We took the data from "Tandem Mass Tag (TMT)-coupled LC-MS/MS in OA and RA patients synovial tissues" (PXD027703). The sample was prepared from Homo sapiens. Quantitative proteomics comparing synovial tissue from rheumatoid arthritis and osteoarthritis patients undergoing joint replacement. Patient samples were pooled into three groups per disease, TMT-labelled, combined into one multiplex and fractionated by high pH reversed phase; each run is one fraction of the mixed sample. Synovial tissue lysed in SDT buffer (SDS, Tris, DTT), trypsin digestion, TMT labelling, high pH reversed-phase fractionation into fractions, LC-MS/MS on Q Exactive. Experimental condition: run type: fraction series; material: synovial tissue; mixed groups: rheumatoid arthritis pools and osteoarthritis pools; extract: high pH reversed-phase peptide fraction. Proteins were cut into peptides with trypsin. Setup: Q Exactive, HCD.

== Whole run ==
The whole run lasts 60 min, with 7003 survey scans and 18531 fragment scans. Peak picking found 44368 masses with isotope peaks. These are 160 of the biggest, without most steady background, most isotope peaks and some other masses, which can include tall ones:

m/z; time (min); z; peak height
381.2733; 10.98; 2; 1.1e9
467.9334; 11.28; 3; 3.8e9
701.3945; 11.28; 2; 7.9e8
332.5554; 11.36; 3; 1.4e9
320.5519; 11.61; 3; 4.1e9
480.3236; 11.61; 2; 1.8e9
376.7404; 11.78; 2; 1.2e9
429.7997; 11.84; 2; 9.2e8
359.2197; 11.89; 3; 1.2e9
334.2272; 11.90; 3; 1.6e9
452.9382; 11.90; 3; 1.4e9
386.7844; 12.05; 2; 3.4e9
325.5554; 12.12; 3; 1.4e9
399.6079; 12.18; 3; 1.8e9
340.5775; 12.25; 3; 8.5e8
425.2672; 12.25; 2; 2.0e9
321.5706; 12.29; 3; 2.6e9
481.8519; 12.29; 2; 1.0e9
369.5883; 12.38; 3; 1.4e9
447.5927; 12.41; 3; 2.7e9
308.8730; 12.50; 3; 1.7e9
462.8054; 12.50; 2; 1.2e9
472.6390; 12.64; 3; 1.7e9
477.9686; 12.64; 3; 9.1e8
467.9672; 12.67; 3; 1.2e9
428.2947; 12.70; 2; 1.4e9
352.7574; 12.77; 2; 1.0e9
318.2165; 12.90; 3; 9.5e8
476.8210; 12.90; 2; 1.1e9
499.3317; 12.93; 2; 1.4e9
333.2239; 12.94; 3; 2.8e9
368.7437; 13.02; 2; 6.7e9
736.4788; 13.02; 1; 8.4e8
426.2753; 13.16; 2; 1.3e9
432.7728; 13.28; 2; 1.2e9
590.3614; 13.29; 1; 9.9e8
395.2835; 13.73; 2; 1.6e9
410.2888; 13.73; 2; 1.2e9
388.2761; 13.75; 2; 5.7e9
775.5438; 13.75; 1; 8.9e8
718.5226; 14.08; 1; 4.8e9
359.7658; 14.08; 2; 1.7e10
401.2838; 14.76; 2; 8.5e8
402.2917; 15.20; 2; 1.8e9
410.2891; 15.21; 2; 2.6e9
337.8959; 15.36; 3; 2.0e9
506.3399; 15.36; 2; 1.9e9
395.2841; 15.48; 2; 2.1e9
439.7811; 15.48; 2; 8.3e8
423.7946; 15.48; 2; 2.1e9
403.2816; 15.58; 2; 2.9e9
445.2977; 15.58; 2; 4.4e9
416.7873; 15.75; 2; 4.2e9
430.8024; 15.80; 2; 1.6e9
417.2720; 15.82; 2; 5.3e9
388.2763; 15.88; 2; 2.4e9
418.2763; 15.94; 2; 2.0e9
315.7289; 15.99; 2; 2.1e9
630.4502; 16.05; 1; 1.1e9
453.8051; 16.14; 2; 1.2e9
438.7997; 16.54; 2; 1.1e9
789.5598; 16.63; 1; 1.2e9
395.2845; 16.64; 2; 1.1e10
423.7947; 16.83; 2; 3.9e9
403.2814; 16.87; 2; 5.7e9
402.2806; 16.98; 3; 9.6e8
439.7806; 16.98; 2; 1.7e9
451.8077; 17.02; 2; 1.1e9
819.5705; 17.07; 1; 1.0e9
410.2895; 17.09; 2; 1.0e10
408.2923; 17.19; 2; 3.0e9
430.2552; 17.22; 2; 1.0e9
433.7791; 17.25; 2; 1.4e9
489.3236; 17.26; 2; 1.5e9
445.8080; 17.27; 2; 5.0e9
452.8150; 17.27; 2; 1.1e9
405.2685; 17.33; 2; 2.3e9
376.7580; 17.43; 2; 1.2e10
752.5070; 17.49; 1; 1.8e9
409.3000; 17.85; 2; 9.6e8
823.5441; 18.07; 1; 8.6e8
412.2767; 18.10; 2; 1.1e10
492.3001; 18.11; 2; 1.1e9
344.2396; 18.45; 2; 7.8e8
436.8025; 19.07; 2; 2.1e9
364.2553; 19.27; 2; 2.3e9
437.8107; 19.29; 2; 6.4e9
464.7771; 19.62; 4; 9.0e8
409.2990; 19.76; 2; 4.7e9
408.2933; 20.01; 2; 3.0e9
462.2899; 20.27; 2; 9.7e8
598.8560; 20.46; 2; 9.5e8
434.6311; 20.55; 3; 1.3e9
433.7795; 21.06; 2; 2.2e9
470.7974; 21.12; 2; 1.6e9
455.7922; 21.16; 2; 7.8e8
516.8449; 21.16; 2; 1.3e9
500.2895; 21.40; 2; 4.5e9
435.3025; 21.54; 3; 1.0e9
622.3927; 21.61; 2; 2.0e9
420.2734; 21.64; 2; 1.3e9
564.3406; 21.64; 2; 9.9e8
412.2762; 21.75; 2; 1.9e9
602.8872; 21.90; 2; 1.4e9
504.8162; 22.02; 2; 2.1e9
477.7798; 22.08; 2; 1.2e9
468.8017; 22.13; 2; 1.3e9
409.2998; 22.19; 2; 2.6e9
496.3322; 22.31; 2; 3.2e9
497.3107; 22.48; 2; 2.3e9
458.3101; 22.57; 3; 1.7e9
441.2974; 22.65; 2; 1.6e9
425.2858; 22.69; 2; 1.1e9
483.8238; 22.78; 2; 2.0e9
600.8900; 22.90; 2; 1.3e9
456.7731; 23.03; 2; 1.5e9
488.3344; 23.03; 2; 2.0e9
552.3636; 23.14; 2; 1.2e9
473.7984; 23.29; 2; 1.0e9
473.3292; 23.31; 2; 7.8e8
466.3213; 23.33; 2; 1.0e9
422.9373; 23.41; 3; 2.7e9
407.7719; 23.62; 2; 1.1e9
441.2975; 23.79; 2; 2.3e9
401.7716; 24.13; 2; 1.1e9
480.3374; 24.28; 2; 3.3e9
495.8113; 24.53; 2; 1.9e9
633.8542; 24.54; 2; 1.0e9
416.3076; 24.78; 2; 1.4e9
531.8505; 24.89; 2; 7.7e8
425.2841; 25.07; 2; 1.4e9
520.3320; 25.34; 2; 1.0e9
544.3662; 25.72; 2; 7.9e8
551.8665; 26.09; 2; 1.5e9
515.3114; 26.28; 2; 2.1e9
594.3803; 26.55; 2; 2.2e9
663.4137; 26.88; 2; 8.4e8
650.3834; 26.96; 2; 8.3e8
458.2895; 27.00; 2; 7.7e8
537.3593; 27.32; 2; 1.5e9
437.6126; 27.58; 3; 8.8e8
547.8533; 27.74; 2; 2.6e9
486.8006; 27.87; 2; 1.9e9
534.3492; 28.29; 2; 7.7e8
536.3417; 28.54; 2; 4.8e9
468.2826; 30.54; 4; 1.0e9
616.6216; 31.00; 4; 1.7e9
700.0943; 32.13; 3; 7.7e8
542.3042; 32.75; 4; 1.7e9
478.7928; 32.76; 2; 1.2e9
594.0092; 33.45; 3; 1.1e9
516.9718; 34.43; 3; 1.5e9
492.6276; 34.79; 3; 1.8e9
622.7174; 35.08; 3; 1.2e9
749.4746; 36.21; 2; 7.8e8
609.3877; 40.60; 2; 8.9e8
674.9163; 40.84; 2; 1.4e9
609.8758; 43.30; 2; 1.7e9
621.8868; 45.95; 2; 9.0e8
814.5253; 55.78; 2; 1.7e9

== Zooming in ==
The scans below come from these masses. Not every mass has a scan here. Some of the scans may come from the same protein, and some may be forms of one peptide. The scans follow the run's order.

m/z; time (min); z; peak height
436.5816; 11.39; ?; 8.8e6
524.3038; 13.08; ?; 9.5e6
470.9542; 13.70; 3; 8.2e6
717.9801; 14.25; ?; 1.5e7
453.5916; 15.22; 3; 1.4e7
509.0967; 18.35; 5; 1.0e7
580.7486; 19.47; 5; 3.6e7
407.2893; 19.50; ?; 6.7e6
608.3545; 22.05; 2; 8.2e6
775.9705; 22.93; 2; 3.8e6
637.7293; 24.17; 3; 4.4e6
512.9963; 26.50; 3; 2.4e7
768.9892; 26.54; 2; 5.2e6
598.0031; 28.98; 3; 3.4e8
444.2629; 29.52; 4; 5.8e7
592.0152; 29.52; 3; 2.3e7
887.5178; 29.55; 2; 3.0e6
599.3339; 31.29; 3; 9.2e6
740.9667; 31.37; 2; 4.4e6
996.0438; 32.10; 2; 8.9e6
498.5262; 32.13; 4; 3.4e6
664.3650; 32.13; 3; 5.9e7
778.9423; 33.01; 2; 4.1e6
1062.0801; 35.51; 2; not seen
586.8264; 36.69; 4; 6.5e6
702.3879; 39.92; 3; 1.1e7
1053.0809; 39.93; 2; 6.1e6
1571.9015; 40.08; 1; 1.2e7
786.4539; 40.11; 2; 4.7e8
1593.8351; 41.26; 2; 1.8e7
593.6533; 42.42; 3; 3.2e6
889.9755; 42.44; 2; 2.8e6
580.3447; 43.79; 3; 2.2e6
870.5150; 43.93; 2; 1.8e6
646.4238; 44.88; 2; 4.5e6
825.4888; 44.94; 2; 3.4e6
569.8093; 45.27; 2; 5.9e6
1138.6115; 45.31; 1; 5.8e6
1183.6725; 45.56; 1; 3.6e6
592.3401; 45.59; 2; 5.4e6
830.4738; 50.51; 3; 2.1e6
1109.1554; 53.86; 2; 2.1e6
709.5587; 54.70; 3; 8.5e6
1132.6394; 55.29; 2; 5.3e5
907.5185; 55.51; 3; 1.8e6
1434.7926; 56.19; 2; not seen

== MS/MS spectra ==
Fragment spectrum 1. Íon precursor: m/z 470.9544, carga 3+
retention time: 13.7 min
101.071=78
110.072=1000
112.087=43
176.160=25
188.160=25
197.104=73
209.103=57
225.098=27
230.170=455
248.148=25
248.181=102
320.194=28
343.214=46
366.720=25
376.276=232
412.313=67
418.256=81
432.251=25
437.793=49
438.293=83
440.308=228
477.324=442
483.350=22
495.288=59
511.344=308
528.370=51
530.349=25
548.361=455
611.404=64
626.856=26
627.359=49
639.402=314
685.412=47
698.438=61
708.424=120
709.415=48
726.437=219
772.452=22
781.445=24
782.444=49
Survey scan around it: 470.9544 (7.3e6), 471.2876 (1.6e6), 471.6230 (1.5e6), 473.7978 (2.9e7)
Peak assignments:
y1 376.276
y2 477.324
y3 548.361
y4++ 343.214
y5 772.452
b2 440.308
b3 511.344
b4 639.402
b5 726.437
b6++ 432.251
y3-H2O 530.349
b5-H2O 708.424
b5-NH3 709.415
a2 412.313
a3 483.350
a4 611.404
a5 698.438
internal SH-CO 197.104
internal HA 209.103
internal SH 225.098
imm Q 101.071
imm H 110.072
tag ion 230.170
Peptide call: (tmt)-PLAQSHATK(tmt)
Reliability: 99%
Protein: Myoglobin (MB, P02144)

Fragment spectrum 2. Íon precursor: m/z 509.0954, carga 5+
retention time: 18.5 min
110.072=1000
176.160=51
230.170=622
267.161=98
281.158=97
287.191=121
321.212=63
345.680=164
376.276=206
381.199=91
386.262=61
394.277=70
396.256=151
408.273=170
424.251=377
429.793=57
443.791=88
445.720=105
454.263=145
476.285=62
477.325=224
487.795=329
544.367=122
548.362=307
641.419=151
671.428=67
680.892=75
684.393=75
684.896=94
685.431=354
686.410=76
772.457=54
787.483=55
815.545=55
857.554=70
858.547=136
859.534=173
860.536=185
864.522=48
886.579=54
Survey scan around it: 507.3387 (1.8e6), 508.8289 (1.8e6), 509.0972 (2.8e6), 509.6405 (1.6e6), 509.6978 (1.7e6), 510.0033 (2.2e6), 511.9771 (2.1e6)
Compared with scan 1, the neutral mass is about 1130.60 Da heavier. The peaks in common include that scan's y1, y2, y3 and y5.
Peak assignments:
y1 376.276
y2 477.325
y3 548.362
y5 772.457
b1 287.191
b2 424.251
b3++ 281.158
b4++ 345.680
b5++ 381.199
b6++ 445.720
b8++ 680.892
b8+++ 454.263
a2 396.256
internal AEIK(tmt) 671.428
imm H 110.072
tag ion 230.170
Peptide call: (tmt)-GHHEAEIK(tmt)PLAQSHATK(tmt)
Reliability: 70%
Next best: (tmt)-GHHEAELK(tmt)PLAQSHATK(tmt) - 25%
Protein: Myoglobin (MB, P02144)

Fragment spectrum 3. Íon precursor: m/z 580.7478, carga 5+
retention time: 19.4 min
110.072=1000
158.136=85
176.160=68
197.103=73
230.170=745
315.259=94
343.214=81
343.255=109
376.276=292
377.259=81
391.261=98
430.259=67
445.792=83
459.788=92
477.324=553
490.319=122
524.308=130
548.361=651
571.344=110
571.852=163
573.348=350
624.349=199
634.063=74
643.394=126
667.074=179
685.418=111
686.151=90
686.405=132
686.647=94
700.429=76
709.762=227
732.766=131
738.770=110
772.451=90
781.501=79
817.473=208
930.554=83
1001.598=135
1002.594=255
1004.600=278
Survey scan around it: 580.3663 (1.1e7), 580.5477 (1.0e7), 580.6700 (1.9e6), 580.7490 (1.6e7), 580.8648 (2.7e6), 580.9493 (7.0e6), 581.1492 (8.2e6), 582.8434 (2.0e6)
Peak assignments:
y1 376.276
y2 477.324
y3 548.361
y4 685.418
y4++ 343.214
y5 772.451
b3++ 391.261
b4++ 459.788
b5++ 524.308
b7++ 624.349
b9+++ 573.348
b11+++ 643.394
b12+++ 667.074
b13+++ 709.762
b14+++ 738.770
imm H 110.072
tag ion 230.170
Peptide call: (tmt)-K(tmt)GHHEAEIK(tmt)PLAQSHATK(tmt) at M+1
Reliability: 70%
Next best: (tmt)-K(tmt)GHHEAELK(tmt)PLAQSHATK(tmt) at M+1 - 25%
Protein: Myoglobin (MB, P02144)

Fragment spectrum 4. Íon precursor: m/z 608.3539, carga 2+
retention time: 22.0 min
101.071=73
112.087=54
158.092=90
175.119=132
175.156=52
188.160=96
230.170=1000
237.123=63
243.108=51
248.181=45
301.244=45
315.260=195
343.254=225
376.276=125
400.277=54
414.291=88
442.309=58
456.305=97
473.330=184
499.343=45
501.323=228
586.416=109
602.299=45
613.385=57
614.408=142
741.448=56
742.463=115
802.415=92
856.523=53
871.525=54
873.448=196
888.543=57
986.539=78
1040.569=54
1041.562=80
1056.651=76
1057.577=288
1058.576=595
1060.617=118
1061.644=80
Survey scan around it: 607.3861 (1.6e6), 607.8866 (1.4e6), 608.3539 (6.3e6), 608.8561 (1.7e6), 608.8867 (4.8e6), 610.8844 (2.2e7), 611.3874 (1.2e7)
Peak assignments:
y1 175.119
y5 602.299
y7 802.415
y8 873.448
b1 343.254
b2 414.291
b3 501.323
b4 614.408
b5 742.463
y1-NH3 158.092
a1 315.260
a3 473.330
a4 586.416
imm Q 101.071
imm R-NH3 112.087
tag ion 230.170
Peptide call: (tmt)-LASIQNQGR
Reliability: 99%
Protein: Azurocidin (AZU1, P20160)

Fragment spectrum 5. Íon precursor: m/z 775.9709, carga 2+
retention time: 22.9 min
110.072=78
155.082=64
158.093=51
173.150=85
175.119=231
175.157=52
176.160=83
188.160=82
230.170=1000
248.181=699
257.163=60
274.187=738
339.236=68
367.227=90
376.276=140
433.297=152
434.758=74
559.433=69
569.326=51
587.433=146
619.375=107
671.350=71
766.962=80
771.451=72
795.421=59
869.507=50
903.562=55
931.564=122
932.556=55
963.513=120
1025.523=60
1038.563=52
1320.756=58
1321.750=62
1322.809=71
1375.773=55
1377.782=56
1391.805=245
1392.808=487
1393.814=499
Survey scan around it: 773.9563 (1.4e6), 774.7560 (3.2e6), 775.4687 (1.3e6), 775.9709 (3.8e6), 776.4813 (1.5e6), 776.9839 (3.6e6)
Peak assignments:
y1 376.276
y2 433.297
y3 619.375
y6 963.513
b1 587.433
b4 931.564
a1 559.433
a4 903.562
precursor-NH3++ 766.962
tag ion 230.170
Peptide call: (tmt)-K(tmt)TNEWGK(tmt) at M+1
Reliability: 50%
Protein: Collagen alpha-2(I) chain (COL1A2, P08123), if the peptide is right

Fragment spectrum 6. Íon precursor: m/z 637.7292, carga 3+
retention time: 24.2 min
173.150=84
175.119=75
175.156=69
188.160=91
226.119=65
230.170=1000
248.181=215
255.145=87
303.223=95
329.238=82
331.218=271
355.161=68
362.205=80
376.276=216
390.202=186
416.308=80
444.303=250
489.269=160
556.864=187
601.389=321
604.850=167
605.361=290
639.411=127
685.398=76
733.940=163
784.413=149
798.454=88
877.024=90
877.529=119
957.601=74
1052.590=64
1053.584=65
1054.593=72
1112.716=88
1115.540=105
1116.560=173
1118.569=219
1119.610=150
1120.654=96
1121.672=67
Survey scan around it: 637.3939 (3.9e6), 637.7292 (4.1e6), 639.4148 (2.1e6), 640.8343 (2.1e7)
Peak assignments:
y1 376.276
y3 601.389
y6 1112.716
y6++ 556.864
y9++ 733.940
b1 331.218
b2 444.303
b5 798.454
a1 303.223
a2 416.308
internal PQE 355.161
tag ion 230.170
Peptide call: (tmt)-TLPQEPGK(tmt)PQK(tmt) at M+1
Reliability: 99%
Protein: Microtubule-associated protein 1A (MAP1A, P78559)

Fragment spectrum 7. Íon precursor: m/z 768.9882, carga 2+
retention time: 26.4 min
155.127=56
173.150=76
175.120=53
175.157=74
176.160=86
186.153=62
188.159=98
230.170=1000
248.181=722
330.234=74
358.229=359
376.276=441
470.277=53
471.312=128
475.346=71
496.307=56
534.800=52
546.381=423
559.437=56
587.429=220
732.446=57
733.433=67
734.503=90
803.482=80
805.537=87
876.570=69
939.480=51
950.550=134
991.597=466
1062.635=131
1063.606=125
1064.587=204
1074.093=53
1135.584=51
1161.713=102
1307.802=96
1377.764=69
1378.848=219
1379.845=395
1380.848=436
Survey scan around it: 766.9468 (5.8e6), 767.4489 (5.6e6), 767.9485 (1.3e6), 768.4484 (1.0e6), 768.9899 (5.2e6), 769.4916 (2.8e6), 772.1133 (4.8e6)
Peak assignments:
y1 376.276
y2 475.346
y3 546.381
y5 732.446
y6 803.482
y7 950.550
b1 587.429
b2 734.503
b3 805.537
b4 876.570
b5 991.597
b5++ 496.307
b6 1062.635
b7 1161.713
a1 559.437
tag ion 230.170
Peptide call: (tmt)-K(tmt)FAADAVK(tmt)
Reliability: 99%
Protein: Transaldolase (TALDO1, P37837)

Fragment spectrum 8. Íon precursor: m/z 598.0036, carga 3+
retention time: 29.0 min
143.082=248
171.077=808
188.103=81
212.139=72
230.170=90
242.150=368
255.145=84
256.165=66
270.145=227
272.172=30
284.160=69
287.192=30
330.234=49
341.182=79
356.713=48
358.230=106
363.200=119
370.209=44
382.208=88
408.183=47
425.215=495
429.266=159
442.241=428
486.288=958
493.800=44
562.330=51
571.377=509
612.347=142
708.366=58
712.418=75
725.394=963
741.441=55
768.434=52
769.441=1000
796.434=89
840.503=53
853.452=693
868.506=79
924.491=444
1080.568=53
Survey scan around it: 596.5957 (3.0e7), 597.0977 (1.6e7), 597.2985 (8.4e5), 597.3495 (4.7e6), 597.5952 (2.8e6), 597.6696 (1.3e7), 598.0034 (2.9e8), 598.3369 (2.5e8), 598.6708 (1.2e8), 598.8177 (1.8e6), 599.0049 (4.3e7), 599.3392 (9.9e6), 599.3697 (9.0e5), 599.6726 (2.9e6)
Peak assignments:
y2 272.172
y4 442.241
y6 612.347
y7 725.394
y7++ 363.200
y8 796.434
y9 853.452
y10 924.491
b1 287.192
b2 358.230
b3 429.266
b4 486.288
b6 712.418
b7 769.441
b8 868.506
y2-NH3 255.145
y4-NH3 425.215
y7-NH3 708.366
a2 330.234
a7 741.441
internal AA 143.082
internal P(ox)G 171.077
internal AGL 242.150
internal P(ox)GV 270.145
internal GLP(ox) 284.160
internal GLP(ox)G 341.182
tag ion 230.170
Peptide call: (tmt)-GAAGLP(ox)GVAGAP(ox)GLP(ox)GPR
Reliability: 75%
Protein: Collagen alpha-2(I) chain (COL1A2, P08123), if the peptide is right

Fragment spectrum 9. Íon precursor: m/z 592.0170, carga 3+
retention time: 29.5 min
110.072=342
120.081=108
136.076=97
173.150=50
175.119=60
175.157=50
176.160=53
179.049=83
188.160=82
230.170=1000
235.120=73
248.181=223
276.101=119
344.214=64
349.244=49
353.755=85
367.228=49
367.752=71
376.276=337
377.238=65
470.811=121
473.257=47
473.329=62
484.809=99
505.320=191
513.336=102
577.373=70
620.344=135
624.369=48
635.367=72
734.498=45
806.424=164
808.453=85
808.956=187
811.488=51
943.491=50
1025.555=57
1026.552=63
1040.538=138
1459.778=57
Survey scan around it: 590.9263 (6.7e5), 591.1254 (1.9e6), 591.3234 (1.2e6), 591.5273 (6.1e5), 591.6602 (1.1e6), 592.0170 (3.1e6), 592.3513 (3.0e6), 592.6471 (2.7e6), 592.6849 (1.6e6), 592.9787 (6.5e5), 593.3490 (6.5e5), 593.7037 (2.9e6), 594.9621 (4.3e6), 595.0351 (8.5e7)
Peak assignments:
y1 376.276
y2 505.320
y3 620.344
y4 806.424
y5 943.491
y6 1040.538
b1 377.238
b2 734.498
b2++ 367.752
b4++ 484.809
b6++ 635.367
a1 349.244
imm H 110.072
imm F 120.081
tag ion 230.170
Peptide call: (tmt)-FK(tmt)PHWDEK(tmt)
Reliability: 99%
Protein: Serpin H1 (SERPINH1, P50454)

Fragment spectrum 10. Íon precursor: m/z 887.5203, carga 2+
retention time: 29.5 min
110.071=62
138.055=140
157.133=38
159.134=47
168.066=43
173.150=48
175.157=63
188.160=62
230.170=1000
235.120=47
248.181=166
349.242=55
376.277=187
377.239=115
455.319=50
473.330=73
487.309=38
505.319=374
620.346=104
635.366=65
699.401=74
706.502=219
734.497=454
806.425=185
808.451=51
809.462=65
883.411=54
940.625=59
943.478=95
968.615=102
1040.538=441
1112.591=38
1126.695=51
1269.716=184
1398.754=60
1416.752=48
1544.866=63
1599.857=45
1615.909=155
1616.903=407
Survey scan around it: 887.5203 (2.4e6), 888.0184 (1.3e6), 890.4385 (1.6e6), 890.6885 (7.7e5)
The same neutral mass as scan 9, in a different charge state and at about the same time. Recurring here: scan 9's b2, b6++, y1, y2, y3, y4, y5 and y6.
Peak assignments:
y1 376.277
y2 505.319
y3 620.346
y4 806.425
y5 943.478
y6 1040.538
y7++ 699.401
b1 377.239
b2 734.497
b4 968.615
b6 1269.716
b6++ 635.366
b7 1398.754
y2-H2O 487.309
a1 349.242
a2 706.502
internal PH 235.120
internal K(tmt)P 455.319
imm H 110.071
tag ion 230.170
Peptide call: (tmt)-FK(tmt)PHWDEK(tmt)
Reliability: 99%
Protein: Serpin H1 (SERPINH1, P50454)

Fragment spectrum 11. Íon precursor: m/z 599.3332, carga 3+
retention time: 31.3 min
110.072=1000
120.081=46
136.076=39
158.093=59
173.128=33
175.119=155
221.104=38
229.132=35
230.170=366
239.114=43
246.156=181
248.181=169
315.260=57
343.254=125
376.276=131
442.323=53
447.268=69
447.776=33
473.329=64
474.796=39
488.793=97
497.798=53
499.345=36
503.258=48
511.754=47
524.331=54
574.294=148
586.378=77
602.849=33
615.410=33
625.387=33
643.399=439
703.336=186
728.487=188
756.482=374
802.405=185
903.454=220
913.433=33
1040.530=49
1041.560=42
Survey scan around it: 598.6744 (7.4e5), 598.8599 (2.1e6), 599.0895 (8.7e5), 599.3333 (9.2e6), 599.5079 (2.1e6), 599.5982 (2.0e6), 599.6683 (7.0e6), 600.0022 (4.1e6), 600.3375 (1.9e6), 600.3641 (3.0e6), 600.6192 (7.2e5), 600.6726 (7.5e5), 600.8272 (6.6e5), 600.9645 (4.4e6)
Peak assignments:
y1 175.119
y2 246.156
y5 503.258
y6 574.294
y7 703.336
y8 802.405
y9 903.454
b1 343.254
b2 442.323
b3 499.345
b4 586.378
b5 643.399
b6 756.482
b8++ 497.798
y1-NH3 158.093
y2-NH3 229.132
y10-H2O++ 511.754
b5-H2O 625.387
b8-H2O++ 488.793
b10-H2O++ 602.849
a1 315.260
a6 728.487
internal HT-H2O 221.104
internal HT 239.114
imm H 110.072
tag ion 230.170
Peptide call: (tmt)-LVGSGLHTVEAAGEAR
Reliability: 99%
Protein: EMILIN-1 (EMILIN1, Q9Y6C2)

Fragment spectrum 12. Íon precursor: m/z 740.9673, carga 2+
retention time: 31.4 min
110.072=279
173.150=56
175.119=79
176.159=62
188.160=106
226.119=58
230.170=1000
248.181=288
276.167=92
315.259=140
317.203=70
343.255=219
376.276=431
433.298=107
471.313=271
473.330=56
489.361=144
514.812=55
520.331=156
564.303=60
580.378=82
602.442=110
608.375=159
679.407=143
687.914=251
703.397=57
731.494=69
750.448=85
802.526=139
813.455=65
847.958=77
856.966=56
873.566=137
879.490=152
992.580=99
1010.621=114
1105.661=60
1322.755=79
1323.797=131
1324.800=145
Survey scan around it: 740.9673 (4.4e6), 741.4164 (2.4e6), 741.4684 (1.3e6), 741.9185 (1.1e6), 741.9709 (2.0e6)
Peak assignments:
y1 376.276
y2 489.361
y3 602.442
y4 731.494
y5 802.526
y6 873.566
y7 1010.621
b1 343.255
b2 471.313
b3 608.375
b4 679.407
b5 750.448
b6 879.490
b7 992.580
b8 1105.661
a1 315.259
a3 580.378
imm H 110.072
tag ion 230.170
Peptide call: (tmt)-LQHAAELIK(tmt)
Reliability: 99%
Protein: Programmed cell death 6-interacting protein (PDCD6IP, Q8WUM4)

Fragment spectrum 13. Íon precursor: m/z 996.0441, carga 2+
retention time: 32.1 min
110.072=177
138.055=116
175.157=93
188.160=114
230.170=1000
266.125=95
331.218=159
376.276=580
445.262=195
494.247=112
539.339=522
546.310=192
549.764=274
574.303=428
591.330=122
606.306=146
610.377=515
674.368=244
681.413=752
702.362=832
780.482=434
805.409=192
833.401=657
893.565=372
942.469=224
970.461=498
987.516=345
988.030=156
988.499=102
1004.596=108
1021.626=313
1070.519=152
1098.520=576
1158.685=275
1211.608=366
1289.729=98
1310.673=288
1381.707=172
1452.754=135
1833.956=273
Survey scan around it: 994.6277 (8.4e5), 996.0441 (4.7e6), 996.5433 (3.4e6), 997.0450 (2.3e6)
Peak assignments:
y1 376.276
y2 539.339
y3 610.377
y4 681.413
y5 780.482
y6 893.565
y7 1021.626
y8 1158.685
y9 1289.729
b1 331.218
b2 445.262
b3 574.303
b4 702.362
b5 833.401
b6 970.461
b7 1098.520
b7++ 549.764
b8 1211.608
b8++ 606.306
b9 1310.673
b10 1381.707
b11 1452.754
y7-NH3 1004.596
a3 546.310
a4 674.368
a5 805.409
a6 942.469
a7 1070.519
internal HQ 266.125
imm H 110.072
tag ion 230.170
Peptide call: (tmt)-TNEQMHQLVAAYK(tmt)
Reliability: 99%
Protein: Annexin A6 (ANXA6, P08133)

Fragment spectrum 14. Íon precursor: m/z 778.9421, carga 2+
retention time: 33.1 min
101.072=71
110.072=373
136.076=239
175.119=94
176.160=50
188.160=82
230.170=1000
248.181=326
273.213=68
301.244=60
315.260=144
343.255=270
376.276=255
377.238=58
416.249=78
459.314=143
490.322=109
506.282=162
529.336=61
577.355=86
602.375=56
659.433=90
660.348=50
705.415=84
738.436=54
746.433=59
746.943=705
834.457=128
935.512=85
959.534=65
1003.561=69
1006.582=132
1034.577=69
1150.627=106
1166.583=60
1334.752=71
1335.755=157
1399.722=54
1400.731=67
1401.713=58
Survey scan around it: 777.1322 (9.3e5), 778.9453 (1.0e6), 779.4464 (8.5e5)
Peak assignments:
y1 376.276
b1 343.255
b2 490.322
b3 577.355
b4 705.415
b5 834.457
b6 935.512
b7 1034.577
y2-CH4SO 459.314
y2-NH3 506.282
y4-CH4SO 659.433
y7-CH4SO 1003.561
y8-CH4SO 1150.627
a1 315.260
a7 1006.582
precursor-CH4SO++ 746.943
imm Q 101.072
tag ion 230.170
Peptide call: (tmt)-LFSQETVM(ox)K(tmt)
Reliability: 99%
Protein: Adipocyte plasma membrane-associated protein (APMAP, Q9HDC9)

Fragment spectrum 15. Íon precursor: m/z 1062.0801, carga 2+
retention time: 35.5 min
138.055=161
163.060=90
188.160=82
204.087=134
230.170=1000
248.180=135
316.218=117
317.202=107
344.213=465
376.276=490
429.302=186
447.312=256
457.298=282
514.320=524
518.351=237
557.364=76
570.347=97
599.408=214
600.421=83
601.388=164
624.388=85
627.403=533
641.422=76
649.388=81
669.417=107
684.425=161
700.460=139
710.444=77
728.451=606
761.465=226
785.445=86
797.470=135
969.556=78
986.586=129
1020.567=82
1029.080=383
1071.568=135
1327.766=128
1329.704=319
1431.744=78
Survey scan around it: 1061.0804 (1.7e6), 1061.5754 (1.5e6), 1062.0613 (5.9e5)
Peak assignments:
y1 376.276
y2 447.312
y3 518.351
b1 344.213
b2 457.298
b3 514.320
b4 627.403
b5 728.451
b8 1071.568
y4-CH4SO 601.388
y8-CH4SO 986.586
y11-CH4SO 1329.704
b5-H2O 710.444
a1 316.218
a2 429.302
a4 599.408
a5 700.460
precursor-CH4SO++ 1029.080
tag ion 230.170
Peptide call: (tmt)-NLGLTPMDQGSLM(ox)AAK(tmt) at M+2
Reliability: 50%
Next best: (tmt)-NLGLTPM(ox)DQGSLMAAK(tmt) at M+2 - 45%
Protein: Metalloreductase STEAP4 (STEAP4, Q687X5)

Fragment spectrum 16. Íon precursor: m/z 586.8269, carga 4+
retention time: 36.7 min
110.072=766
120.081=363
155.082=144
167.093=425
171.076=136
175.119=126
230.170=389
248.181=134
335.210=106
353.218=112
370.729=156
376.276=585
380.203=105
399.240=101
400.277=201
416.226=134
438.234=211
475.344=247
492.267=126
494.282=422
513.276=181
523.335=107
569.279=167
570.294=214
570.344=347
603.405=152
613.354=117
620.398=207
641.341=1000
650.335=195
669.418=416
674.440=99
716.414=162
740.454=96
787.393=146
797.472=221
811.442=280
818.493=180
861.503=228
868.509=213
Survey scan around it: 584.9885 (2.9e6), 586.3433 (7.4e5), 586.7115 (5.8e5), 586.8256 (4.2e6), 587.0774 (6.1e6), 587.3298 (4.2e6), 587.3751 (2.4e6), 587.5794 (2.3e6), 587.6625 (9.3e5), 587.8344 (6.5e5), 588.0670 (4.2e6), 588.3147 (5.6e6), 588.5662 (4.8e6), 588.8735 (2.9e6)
Peak assignments:
y1 175.119
y4 416.226
y5 513.276
y6 570.294
y7 641.341
y9 811.442
b2 400.277
b4 570.344
b5 669.418
b6 740.454
b7 797.472
b8 868.509
internal P(ox)GPLG 438.234
tag ion 230.170
Peptide call: (tmt)-GLP(ox)GVAGAVGEP(ox)GPLGIAGPP(ox)GAR
Reliability: 70%
Protein: Collagen alpha-2(I) chain (COL1A2, P08123), if the peptide is right

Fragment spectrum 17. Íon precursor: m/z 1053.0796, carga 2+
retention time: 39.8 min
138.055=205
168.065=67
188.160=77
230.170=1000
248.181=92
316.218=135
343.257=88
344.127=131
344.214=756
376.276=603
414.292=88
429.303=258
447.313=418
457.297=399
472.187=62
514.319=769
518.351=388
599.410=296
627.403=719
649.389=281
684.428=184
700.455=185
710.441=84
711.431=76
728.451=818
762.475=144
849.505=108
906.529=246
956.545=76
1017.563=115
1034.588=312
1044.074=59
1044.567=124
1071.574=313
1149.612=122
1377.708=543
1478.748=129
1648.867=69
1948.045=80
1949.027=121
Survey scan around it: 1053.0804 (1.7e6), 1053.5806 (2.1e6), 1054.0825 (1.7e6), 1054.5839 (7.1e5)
Peak assignments:
y1 376.276
y2 447.313
y3 518.351
y4 649.389
y5 762.475
y6 849.505
y7 906.529
y8 1034.588
y9 1149.612
y11 1377.708
y12 1478.748
y14 1648.867
b1 344.214
b2 457.297
b3 514.319
b4 627.403
b5 728.451
b7 956.545
b8 1071.574
y8-NH3 1017.563
b5-H2O 710.441
b5-NH3 711.431
a1 316.218
a2 429.303
a4 599.410
a5 700.455
precursor-H2O++ 1044.074
precursor-NH3++ 1044.567
internal PMD 344.127
internal PMDQ 472.187
tag ion 230.170
Peptide call: (tmt)-NLGLTPMDQGSLMAAK(tmt)
Reliability: 99%
Protein: Metalloreductase STEAP4 (STEAP4, Q687X5)

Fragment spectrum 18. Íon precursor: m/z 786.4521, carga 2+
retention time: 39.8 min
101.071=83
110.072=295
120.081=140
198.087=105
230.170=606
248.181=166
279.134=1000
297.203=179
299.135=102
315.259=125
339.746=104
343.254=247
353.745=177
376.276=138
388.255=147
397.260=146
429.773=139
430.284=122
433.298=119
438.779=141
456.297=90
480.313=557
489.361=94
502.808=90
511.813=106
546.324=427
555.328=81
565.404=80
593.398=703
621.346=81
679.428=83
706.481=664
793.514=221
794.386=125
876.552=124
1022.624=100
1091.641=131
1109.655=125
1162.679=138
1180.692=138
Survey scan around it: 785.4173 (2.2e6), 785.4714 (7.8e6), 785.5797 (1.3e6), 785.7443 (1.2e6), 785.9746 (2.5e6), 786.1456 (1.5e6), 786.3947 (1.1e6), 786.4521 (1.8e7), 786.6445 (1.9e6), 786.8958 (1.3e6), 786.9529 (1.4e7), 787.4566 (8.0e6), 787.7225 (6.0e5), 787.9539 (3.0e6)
Peak assignments:
y1 376.276
y2 433.298
y4 679.428
b5 794.386
imm F 120.081
tag ion 230.170
Peptide call: (tmt)-DSTFNVFVGK(tmt)
Reliability: 90%
Protein: Peptidyl-prolyl cis-trans isomerase FKBP9 (FKBP9, O95302)

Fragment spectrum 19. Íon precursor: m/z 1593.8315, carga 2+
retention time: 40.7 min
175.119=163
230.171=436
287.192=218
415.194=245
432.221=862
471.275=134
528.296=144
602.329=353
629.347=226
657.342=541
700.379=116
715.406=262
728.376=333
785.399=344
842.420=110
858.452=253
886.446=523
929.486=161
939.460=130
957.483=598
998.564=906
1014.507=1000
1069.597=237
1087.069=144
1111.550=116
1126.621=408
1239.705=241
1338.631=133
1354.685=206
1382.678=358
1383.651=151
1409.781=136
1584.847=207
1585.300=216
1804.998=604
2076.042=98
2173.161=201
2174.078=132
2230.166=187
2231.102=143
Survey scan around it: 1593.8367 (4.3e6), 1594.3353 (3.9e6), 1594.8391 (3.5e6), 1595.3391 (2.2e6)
Peak assignments:
y1 175.119
y4 432.221
y6 602.329
y7 715.406
y10 998.564
y11 1069.597
y12 1126.621
y13 1239.705
y19 1804.998
y23 2173.161
y24 2230.166
b1 287.192
b3 471.275
b4 528.296
b5 657.342
b6 728.376
b7 785.399
b8 886.446
b9 957.483
b10 1014.507
b11 1111.550
b14 1382.678
y4-NH3 415.194
b9-H2O 939.460
a5 629.347
a6 700.379
a8 858.452
a9 929.486
a14 1354.685
precursor-H2O++ 1584.847
precursor-NH3++ 1585.300
tag ion 230.171
Peptide call: (tmt)-GPSGEAGTAGPP(ox)GTP(ox)GPQGLLGAP(ox)GILGLP(ox)GSR
Reliability: 65%
Protein: Collagen alpha-2(I) chain (COL1A2, P08123), if the peptide is right

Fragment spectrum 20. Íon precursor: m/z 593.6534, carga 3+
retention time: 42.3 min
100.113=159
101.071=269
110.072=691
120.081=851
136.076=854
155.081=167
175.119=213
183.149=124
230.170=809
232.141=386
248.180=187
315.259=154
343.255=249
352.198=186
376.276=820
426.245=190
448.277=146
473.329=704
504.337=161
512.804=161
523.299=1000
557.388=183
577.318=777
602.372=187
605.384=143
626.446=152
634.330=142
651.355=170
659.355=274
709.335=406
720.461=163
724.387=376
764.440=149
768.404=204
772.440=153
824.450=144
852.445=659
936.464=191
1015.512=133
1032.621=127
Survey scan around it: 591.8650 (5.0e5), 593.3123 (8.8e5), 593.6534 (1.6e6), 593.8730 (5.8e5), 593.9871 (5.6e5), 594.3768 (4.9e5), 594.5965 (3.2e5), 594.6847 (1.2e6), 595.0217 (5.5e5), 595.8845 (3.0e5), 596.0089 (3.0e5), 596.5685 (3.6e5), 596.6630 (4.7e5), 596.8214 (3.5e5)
Peak assignments:
y1 175.119
y4 426.245
y5 523.299
y6 651.355
y7 764.440
b2 448.277
b3 577.318
b4 724.387
b5 852.445
b6 1015.512
y3-NH3 352.198
y6-NH3 634.330
a5 824.450
internal PG 155.081
imm Q 101.071
imm F 120.081
imm Y 136.076
tag ion 230.170
Peptide call: (tmt)-FAEFQYLQPGPPR
Reliability: 99%
Protein: Cell cycle and apoptosis regulator protein 2 (CCAR2, Q8N163)

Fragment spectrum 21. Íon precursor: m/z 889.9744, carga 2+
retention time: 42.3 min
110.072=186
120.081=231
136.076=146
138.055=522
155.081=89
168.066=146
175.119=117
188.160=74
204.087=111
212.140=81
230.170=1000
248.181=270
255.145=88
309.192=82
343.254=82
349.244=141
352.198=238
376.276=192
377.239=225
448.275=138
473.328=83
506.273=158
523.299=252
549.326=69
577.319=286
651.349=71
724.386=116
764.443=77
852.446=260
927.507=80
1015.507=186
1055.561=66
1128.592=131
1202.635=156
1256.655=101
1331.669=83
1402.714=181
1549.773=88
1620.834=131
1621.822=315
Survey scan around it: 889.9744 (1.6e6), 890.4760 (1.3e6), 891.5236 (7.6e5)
The same neutral mass as scan 20, in a different charge state and at about the same time. The peaks in common include that scan's b2, b3, b4, b5, b6, y1, y5 and y7.
Peak assignments:
y1 175.119
y5 523.299
y7 764.443
y8 927.507
y9 1055.561
y10 1202.635
y11 1331.669
y12 1402.714
b1 377.239
b2 448.275
b3 577.319
b4 724.386
b5 852.446
b6 1015.507
b7 1128.592
b8 1256.655
y2-NH3 255.145
y3-NH3 352.198
y5-NH3 506.273
a1 349.244
a3 549.326
internal PG 155.081
imm F 120.081
imm Y 136.076
tag ion 230.170
Peptide call: (tmt)-FAEFQYLQPGPPR
Reliability: 99%
Protein: Cell cycle and apoptosis regulator protein 2 (CCAR2, Q8N163)

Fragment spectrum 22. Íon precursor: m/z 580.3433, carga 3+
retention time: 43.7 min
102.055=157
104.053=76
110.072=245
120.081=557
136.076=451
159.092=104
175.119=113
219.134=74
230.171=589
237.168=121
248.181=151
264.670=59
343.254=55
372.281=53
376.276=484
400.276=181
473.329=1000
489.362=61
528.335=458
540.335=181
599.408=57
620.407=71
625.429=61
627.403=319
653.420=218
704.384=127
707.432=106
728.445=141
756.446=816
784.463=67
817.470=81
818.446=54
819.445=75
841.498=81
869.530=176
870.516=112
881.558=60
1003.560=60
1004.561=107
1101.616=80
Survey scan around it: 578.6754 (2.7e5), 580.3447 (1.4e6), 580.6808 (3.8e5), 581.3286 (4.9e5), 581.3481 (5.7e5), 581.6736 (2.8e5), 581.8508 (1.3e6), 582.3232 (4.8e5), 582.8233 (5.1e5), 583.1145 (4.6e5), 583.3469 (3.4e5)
Peak assignments:
y1 376.276
y2 473.329
y2++ 237.168
y4 707.432
b2 400.276
b3 528.335
b4 627.403
b5 756.446
b6 869.530
b8-H2O 1101.616
a2 372.281
a4 599.408
imm E 102.055
imm F 120.081
imm Y 136.076
tag ion 230.171
Peptide call: (tmt)-GIQVEIYSFPK(tmt)
Reliability: 99%
Protein: Vascular cell adhesion protein 1 (VCAM1, P19320)

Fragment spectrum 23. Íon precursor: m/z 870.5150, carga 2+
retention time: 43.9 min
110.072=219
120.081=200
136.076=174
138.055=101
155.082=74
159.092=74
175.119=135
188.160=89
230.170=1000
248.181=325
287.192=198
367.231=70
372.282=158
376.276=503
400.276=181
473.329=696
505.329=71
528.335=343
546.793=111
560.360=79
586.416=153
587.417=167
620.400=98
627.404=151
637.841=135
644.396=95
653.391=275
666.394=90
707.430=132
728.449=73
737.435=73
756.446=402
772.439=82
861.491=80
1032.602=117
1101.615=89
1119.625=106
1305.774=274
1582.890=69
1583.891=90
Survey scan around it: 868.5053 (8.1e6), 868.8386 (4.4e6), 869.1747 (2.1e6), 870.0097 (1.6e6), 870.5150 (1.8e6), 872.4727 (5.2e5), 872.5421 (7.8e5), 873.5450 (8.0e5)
Peak assignments:
y1 376.276
y2 473.329
y3 620.400
y4 707.430
b1 287.192
b2 400.276
b3 528.335
b4 627.404
b5 756.446
b7 1032.602
b8 1119.625
b8-H2O 1101.615
a2 372.282
a5 728.449
precursor-NH3++ 861.491
imm F 120.081
imm Y 136.076
tag ion 230.170
Peptide call: (tmt)-GIQVEIYSFPK(tmt) at M+1
Reliability: 99%
Protein: Vascular cell adhesion protein 1 (VCAM1, P19320)

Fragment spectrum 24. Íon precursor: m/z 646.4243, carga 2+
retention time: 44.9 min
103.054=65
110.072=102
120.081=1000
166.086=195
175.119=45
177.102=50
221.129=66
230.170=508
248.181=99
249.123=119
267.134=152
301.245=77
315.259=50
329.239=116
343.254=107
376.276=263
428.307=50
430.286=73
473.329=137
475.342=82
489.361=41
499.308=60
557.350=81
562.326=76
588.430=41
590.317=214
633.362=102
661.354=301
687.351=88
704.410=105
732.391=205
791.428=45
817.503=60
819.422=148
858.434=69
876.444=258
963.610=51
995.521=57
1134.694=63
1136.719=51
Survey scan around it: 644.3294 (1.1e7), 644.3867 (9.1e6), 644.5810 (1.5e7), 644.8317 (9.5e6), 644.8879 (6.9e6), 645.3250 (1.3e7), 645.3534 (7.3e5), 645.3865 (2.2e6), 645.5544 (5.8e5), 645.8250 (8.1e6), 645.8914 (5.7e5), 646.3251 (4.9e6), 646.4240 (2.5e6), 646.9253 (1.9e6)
Peak assignments:
y1 376.276
y2 475.342
y3 588.430
y6 963.610
b1 329.239
b2 428.307
b3 557.350
b5 817.503
a1 301.245
imm F 120.081
tag ion 230.170
Peptide call: (tmt)-VVEFLVK(tmt)
Reliability: 99%
Protein: Cyclin-dependent kinase 4 inhibitor C (CDKN2C, P42773)

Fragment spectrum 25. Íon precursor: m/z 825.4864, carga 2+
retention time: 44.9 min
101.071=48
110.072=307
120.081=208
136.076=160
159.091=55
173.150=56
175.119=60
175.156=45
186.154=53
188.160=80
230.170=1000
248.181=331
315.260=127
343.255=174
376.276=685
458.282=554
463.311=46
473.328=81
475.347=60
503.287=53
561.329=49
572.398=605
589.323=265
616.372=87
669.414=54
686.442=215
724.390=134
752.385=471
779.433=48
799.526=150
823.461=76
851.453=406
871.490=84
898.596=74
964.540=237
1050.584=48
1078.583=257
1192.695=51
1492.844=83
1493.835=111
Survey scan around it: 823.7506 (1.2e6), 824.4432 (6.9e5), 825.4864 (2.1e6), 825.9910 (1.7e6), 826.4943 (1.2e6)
Peak assignments:
y1 376.276
y2 475.347
y3 572.398
y4 686.442
y5 799.526
y6 898.596
y8 1192.695
b1 343.255
b2 458.282
b3 589.323
b4 752.385
b5 851.453
b6 964.540
b7 1078.583
y4-NH3 669.414
a1 315.260
a3 561.329
a4 724.390
a5 823.461
a7 1050.584
imm Y 136.076
tag ion 230.170
Peptide call: (tmt)-LDMYVLNPVK(tmt)
Reliability: 99%
Protein: Microtubule-associated protein 1A (MAP1A, P78559)

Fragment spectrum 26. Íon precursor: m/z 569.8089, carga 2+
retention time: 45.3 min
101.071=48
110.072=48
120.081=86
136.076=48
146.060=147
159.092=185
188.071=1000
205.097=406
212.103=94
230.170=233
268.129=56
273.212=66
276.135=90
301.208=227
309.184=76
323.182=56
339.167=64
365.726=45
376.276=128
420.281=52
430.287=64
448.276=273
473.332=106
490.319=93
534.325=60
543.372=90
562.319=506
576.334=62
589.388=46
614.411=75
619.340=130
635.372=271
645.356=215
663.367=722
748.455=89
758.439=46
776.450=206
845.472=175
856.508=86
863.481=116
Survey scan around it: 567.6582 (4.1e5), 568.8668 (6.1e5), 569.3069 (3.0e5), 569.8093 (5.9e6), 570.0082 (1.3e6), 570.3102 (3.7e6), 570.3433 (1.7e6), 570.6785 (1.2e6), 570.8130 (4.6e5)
Peak assignments:
y1 205.097
y2 276.135
b1 301.208
b2 448.276
b3 562.319
b4 663.367
b5 776.450
b6 863.481
b4-H2O 645.356
b5-H2O 758.439
b6-H2O 845.472
a1 273.212
a2 420.281
a3 534.325
a4 635.372
a5 748.455
imm F 120.081
imm W 159.092
tag ion 230.170
Peptide call: (tmt)-AFNTISAW
Reliability: 99%
Protein: Metalloreductase STEAP4 (STEAP4, Q687X5)

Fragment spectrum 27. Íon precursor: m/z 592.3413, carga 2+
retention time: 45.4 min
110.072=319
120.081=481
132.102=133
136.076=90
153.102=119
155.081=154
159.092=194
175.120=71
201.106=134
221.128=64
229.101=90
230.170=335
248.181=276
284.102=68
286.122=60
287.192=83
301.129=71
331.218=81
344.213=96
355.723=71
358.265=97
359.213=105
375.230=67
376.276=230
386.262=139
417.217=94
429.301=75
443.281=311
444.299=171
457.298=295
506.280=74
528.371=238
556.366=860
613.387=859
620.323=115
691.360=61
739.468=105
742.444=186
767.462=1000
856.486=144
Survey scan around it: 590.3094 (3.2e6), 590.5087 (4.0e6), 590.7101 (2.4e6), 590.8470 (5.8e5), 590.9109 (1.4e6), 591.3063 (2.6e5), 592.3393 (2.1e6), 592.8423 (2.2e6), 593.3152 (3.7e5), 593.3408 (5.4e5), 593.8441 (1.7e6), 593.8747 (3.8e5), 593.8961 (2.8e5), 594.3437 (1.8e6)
Peak assignments:
y1 132.102
y4 417.217
b1 287.192
b2 386.262
b3 443.281
b4 556.366
b5 613.387
b7 767.462
a2 358.265
a4 528.371
a7 739.468
internal GP 155.081
internal PM-CO 201.106
internal PM 229.101
internal GPM 286.122
tag ion 230.170
Peptide call: (tmt)-GVGLGPGPMGL
Reliability: 99%
Protein: Collagen alpha-2(I) chain (COL1A2, P08123)

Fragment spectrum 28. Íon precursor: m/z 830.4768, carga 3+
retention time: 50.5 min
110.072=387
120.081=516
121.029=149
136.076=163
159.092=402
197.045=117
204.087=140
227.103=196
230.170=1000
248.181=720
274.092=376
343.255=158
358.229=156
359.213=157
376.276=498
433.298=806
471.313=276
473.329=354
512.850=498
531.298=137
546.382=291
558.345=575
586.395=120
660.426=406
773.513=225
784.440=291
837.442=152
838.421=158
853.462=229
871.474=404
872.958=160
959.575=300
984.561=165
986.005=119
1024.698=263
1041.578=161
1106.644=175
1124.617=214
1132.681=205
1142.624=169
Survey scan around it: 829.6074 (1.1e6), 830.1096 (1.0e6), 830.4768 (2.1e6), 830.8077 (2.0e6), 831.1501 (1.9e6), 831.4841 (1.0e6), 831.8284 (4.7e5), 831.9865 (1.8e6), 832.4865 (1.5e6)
Peak assignments:
y1 376.276
y2 433.298
y3 546.382
y4 660.426
y5 773.513
y7 959.575
y8 1106.644
b1 358.229
b2 471.313
b3 558.345
b5 784.440
b6 871.474
b7 984.561
b8 1041.578
b9 1142.624
b6-H2O 853.462
b9-H2O 1124.617
internal PE 227.103
imm F 120.081
tag ion 230.170
Peptide call: (tmt)-QLSPESLGTLQFGELNLGK(tmt)
Reliability: 99%
Protein: Microtubule-associated protein 1A (MAP1A, P78559)

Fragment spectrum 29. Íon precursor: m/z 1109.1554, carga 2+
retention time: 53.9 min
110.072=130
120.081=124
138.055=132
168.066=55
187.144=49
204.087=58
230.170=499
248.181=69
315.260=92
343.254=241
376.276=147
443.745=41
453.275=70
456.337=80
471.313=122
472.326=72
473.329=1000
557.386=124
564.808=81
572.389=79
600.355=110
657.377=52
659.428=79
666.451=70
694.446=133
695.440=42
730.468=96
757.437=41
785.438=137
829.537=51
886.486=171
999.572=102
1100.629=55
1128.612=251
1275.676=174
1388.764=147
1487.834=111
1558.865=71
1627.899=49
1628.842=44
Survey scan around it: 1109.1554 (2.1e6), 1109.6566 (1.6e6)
Peak assignments:
y1 376.276
y2 473.329
y4 659.428
y5 730.468
y6 829.537
b1 343.254
b2 471.313
b3 600.355
b4 657.377
b5 785.438
b6 886.486
b7 999.572
b8 1128.612
b9 1275.676
b10 1388.764
b11 1487.834
b12 1558.865
b13-H2O 1627.899
a1 315.260
a5 757.437
precursor-NH3++ 1100.629
imm F 120.081
tag ion 230.170
Peptide call: (tmt)-LQEGQTLEFLVASVPK(tmt)
Reliability: 90%
Protein: Laminin subunit beta-2 (LAMB2, P55268)

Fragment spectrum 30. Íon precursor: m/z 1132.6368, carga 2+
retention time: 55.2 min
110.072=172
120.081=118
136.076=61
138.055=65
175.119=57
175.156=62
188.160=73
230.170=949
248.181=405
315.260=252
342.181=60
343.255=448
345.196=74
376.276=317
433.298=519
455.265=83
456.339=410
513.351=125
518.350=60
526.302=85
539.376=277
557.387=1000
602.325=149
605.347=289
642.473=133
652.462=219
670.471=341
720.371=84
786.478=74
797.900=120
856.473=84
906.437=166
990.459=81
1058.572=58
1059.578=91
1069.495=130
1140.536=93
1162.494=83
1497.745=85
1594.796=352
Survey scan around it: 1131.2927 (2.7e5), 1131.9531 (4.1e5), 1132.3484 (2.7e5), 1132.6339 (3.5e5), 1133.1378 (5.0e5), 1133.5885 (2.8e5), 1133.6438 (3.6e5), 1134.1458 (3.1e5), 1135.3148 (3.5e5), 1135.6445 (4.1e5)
Peak assignments:
y1 376.276
y2 433.298
y4 605.347
y5 720.371
y7 906.437
y8 1069.495
y9 1140.536
y12 1497.745
y13 1594.796
y13++ 797.900
b1 343.255
b2 456.339
b3 557.387
b4 670.471
b3-H2O 539.376
b4-H2O 652.462
a1 315.260
a4 642.473
internal PPF 342.181
internal IPPF 455.265
internal PPFLA 526.302
imm F 120.081
imm Y 136.076
tag ion 230.170
Peptide call: (tmt)-IITIPPFLAYGEDGDGK(tmt)
Reliability: 99%
Protein: Peptidyl-prolyl cis-trans isomerase FKBP9 (FKBP9, O95302)

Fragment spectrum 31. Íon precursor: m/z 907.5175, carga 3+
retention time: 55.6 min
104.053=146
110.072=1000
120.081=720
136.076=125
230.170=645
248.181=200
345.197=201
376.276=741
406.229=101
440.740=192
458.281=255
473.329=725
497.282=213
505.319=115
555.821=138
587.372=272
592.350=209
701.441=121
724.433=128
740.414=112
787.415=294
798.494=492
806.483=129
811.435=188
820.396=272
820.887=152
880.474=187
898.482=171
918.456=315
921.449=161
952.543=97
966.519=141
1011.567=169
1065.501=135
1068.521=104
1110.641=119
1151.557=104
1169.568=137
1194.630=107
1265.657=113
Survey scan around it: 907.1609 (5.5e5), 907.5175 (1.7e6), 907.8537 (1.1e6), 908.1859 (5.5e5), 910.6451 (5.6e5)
Peak assignments:
y1 376.276
y2 473.329
y3 587.372
y4 724.433
y6 952.543
b1 345.197
b2 458.281
b5 740.414
b7 898.482
b8 1011.567
b9 1110.641
b7-H2O 880.474
imm H 110.072
imm F 120.081
tag ion 230.170
Peptide call: (tmt)-DIPGQASLVFDVALLDLHNPK(tmt)
Reliability: 99%
Protein: Peptidyl-prolyl cis-trans isomerase FKBP9 (FKBP9, O95302)

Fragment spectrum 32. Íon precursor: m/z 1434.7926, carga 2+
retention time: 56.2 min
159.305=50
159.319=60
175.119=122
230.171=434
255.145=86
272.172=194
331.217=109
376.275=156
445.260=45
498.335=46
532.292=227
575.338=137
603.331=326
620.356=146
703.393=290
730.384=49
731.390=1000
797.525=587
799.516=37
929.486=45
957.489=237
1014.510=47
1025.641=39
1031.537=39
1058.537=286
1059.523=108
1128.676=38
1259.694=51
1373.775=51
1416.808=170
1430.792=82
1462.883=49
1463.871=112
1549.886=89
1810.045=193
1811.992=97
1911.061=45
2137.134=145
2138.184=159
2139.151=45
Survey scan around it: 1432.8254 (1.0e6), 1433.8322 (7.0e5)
Peak assignments:
y1 175.119
y2 272.172
y4 498.335
y7 797.525
y9 1025.641
y14 1462.883
y17 1810.045
y18 1911.061
b1 331.217
b3 445.260
b4 532.292
b5 603.331
b6 731.390
b8 957.489
b9 1058.537
y2-NH3 255.145
a5 575.338
a6 703.393
a8 929.486
tag ion 230.171
Peptide call: (tmt)-TGGSAQPETPYSGPGLLIDSLVLLPR at M+1
Reliability: 99%
Protein: Laminin subunit beta-2 (LAMB2, P55268)

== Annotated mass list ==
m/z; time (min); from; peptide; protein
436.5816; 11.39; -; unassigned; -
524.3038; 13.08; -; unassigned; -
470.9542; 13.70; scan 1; (tmt)-PLAQSHATK(tmt); MB
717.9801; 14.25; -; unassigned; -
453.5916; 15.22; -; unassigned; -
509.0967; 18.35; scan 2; (tmt)-GHHEAEIK(tmt)PLAQSHATK(tmt) (I or L uncertain); MB
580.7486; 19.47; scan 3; (tmt)-K(tmt)GHHEAEIK(tmt)PLAQSHATK(tmt) at M+1 (I or L uncertain); MB
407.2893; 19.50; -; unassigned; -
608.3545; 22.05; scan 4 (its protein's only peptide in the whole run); (tmt)-LASIQNQGR; AZU1 (rests on one peptide)
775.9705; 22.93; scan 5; (tmt)-K(tmt)TNEWGK(tmt) at M+1 (uncertain); COL1A2, if the peptide is right
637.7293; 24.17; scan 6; (tmt)-TLPQEPGK(tmt)PQK(tmt) at M+1; MAP1A
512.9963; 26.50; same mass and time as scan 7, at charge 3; (tmt)-K(tmt)FAADAVK(tmt); TALDO1
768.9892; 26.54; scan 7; (tmt)-K(tmt)FAADAVK(tmt); TALDO1
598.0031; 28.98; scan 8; (tmt)-GAAGLP(ox)GVAGAP(ox)GLP(ox)GPR (uncertain); COL1A2, if the peptide is right
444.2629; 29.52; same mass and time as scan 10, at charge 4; (tmt)-FK(tmt)PHWDEK(tmt); SERPINH1
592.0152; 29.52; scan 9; (tmt)-FK(tmt)PHWDEK(tmt); SERPINH1
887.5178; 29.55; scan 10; (tmt)-FK(tmt)PHWDEK(tmt); SERPINH1
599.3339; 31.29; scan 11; (tmt)-LVGSGLHTVEAAGEAR; EMILIN1
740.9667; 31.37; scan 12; (tmt)-LQHAAELIK(tmt); PDCD6IP
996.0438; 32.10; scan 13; (tmt)-TNEQMHQLVAAYK(tmt); ANXA6
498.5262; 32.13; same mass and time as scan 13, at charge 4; (tmt)-TNEQMHQLVAAYK(tmt); ANXA6
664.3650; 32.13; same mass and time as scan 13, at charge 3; (tmt)-TNEQMHQLVAAYK(tmt); ANXA6
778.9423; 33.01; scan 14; (tmt)-LFSQETVM(ox)K(tmt); APMAP
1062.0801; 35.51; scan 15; (tmt)-NLGLTPMDQGSLM(ox)AAK(tmt) at M+2 (site uncertain); STEAP4
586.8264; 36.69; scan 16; (tmt)-GLP(ox)GVAGAVGEP(ox)GPLGIAGPP(ox)GAR (uncertain); COL1A2, if the peptide is right
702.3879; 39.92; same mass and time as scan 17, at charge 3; (tmt)-NLGLTPMDQGSLMAAK(tmt); STEAP4
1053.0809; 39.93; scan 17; (tmt)-NLGLTPMDQGSLMAAK(tmt); STEAP4
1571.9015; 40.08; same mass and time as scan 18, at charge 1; (tmt)-DSTFNVFVGK(tmt); FKBP9
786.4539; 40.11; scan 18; (tmt)-DSTFNVFVGK(tmt); FKBP9
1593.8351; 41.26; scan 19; (tmt)-GPSGEAGTAGPP(ox)GTP(ox)GPQGLLGAP(ox)GILGLP(ox)GSR (uncertain); COL1A2, if the peptide is right
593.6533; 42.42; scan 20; (tmt)-FAEFQYLQPGPPR; CCAR2
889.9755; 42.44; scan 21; (tmt)-FAEFQYLQPGPPR; CCAR2
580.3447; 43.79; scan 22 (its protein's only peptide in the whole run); (tmt)-GIQVEIYSFPK(tmt); VCAM1 (rests on one peptide)
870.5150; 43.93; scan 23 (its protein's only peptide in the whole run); (tmt)-GIQVEIYSFPK(tmt) at M+1; VCAM1 (rests on one peptide)
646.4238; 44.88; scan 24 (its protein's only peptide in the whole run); (tmt)-VVEFLVK(tmt); CDKN2C (rests on one peptide)
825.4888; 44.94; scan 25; (tmt)-LDMYVLNPVK(tmt); MAP1A
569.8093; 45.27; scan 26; (tmt)-AFNTISAW; STEAP4
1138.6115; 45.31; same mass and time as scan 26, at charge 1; (tmt)-AFNTISAW; STEAP4
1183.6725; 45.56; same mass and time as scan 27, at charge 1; (tmt)-GVGLGPGPMGL; COL1A2
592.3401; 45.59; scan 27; (tmt)-GVGLGPGPMGL; COL1A2
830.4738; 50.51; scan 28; (tmt)-QLSPESLGTLQFGELNLGK(tmt); MAP1A
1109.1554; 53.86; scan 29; (tmt)-LQEGQTLEFLVASVPK(tmt); LAMB2
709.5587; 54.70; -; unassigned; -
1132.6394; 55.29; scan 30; (tmt)-IITIPPFLAYGEDGDGK(tmt); FKBP9
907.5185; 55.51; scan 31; (tmt)-DIPGQASLVFDVALLDLHNPK(tmt); FKBP9
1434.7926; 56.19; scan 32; (tmt)-TGGSAQPETPYSGPGLLIDSLVLLPR at M+1; LAMB2

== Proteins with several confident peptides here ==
- Scans 1, 2 and 3: 3 peptides of Myoglobin (MB, P02144). These scans cover residues 80-97 of its 154 residues.
- Scans 6, 25 and 28: 3 peptides of Microtubule-associated protein 1A (MAP1A, P78559). These scans cover residues 198-207, 1124-1134 and 1216-1234 of its 2803 residues.
- Scans 15, 17 and 26: 2 peptides of Metalloreductase STEAP4 (STEAP4, Q687X5). These scans cover residues 133-140 and 172-187 of its 459 residues.
- Scans 18, 30 and 31: 3 peptides of Peptidyl-prolyl cis-trans isomerase FKBP9 (FKBP9, O95302). These scans cover residues 78-87 and 220-257 of its 570 residues.
- Scans 29 and 32: 2 peptides of Laminin subunit beta-2 (LAMB2, P55268). These scans cover residues 602-617 and 698-723 of its 1798 residues.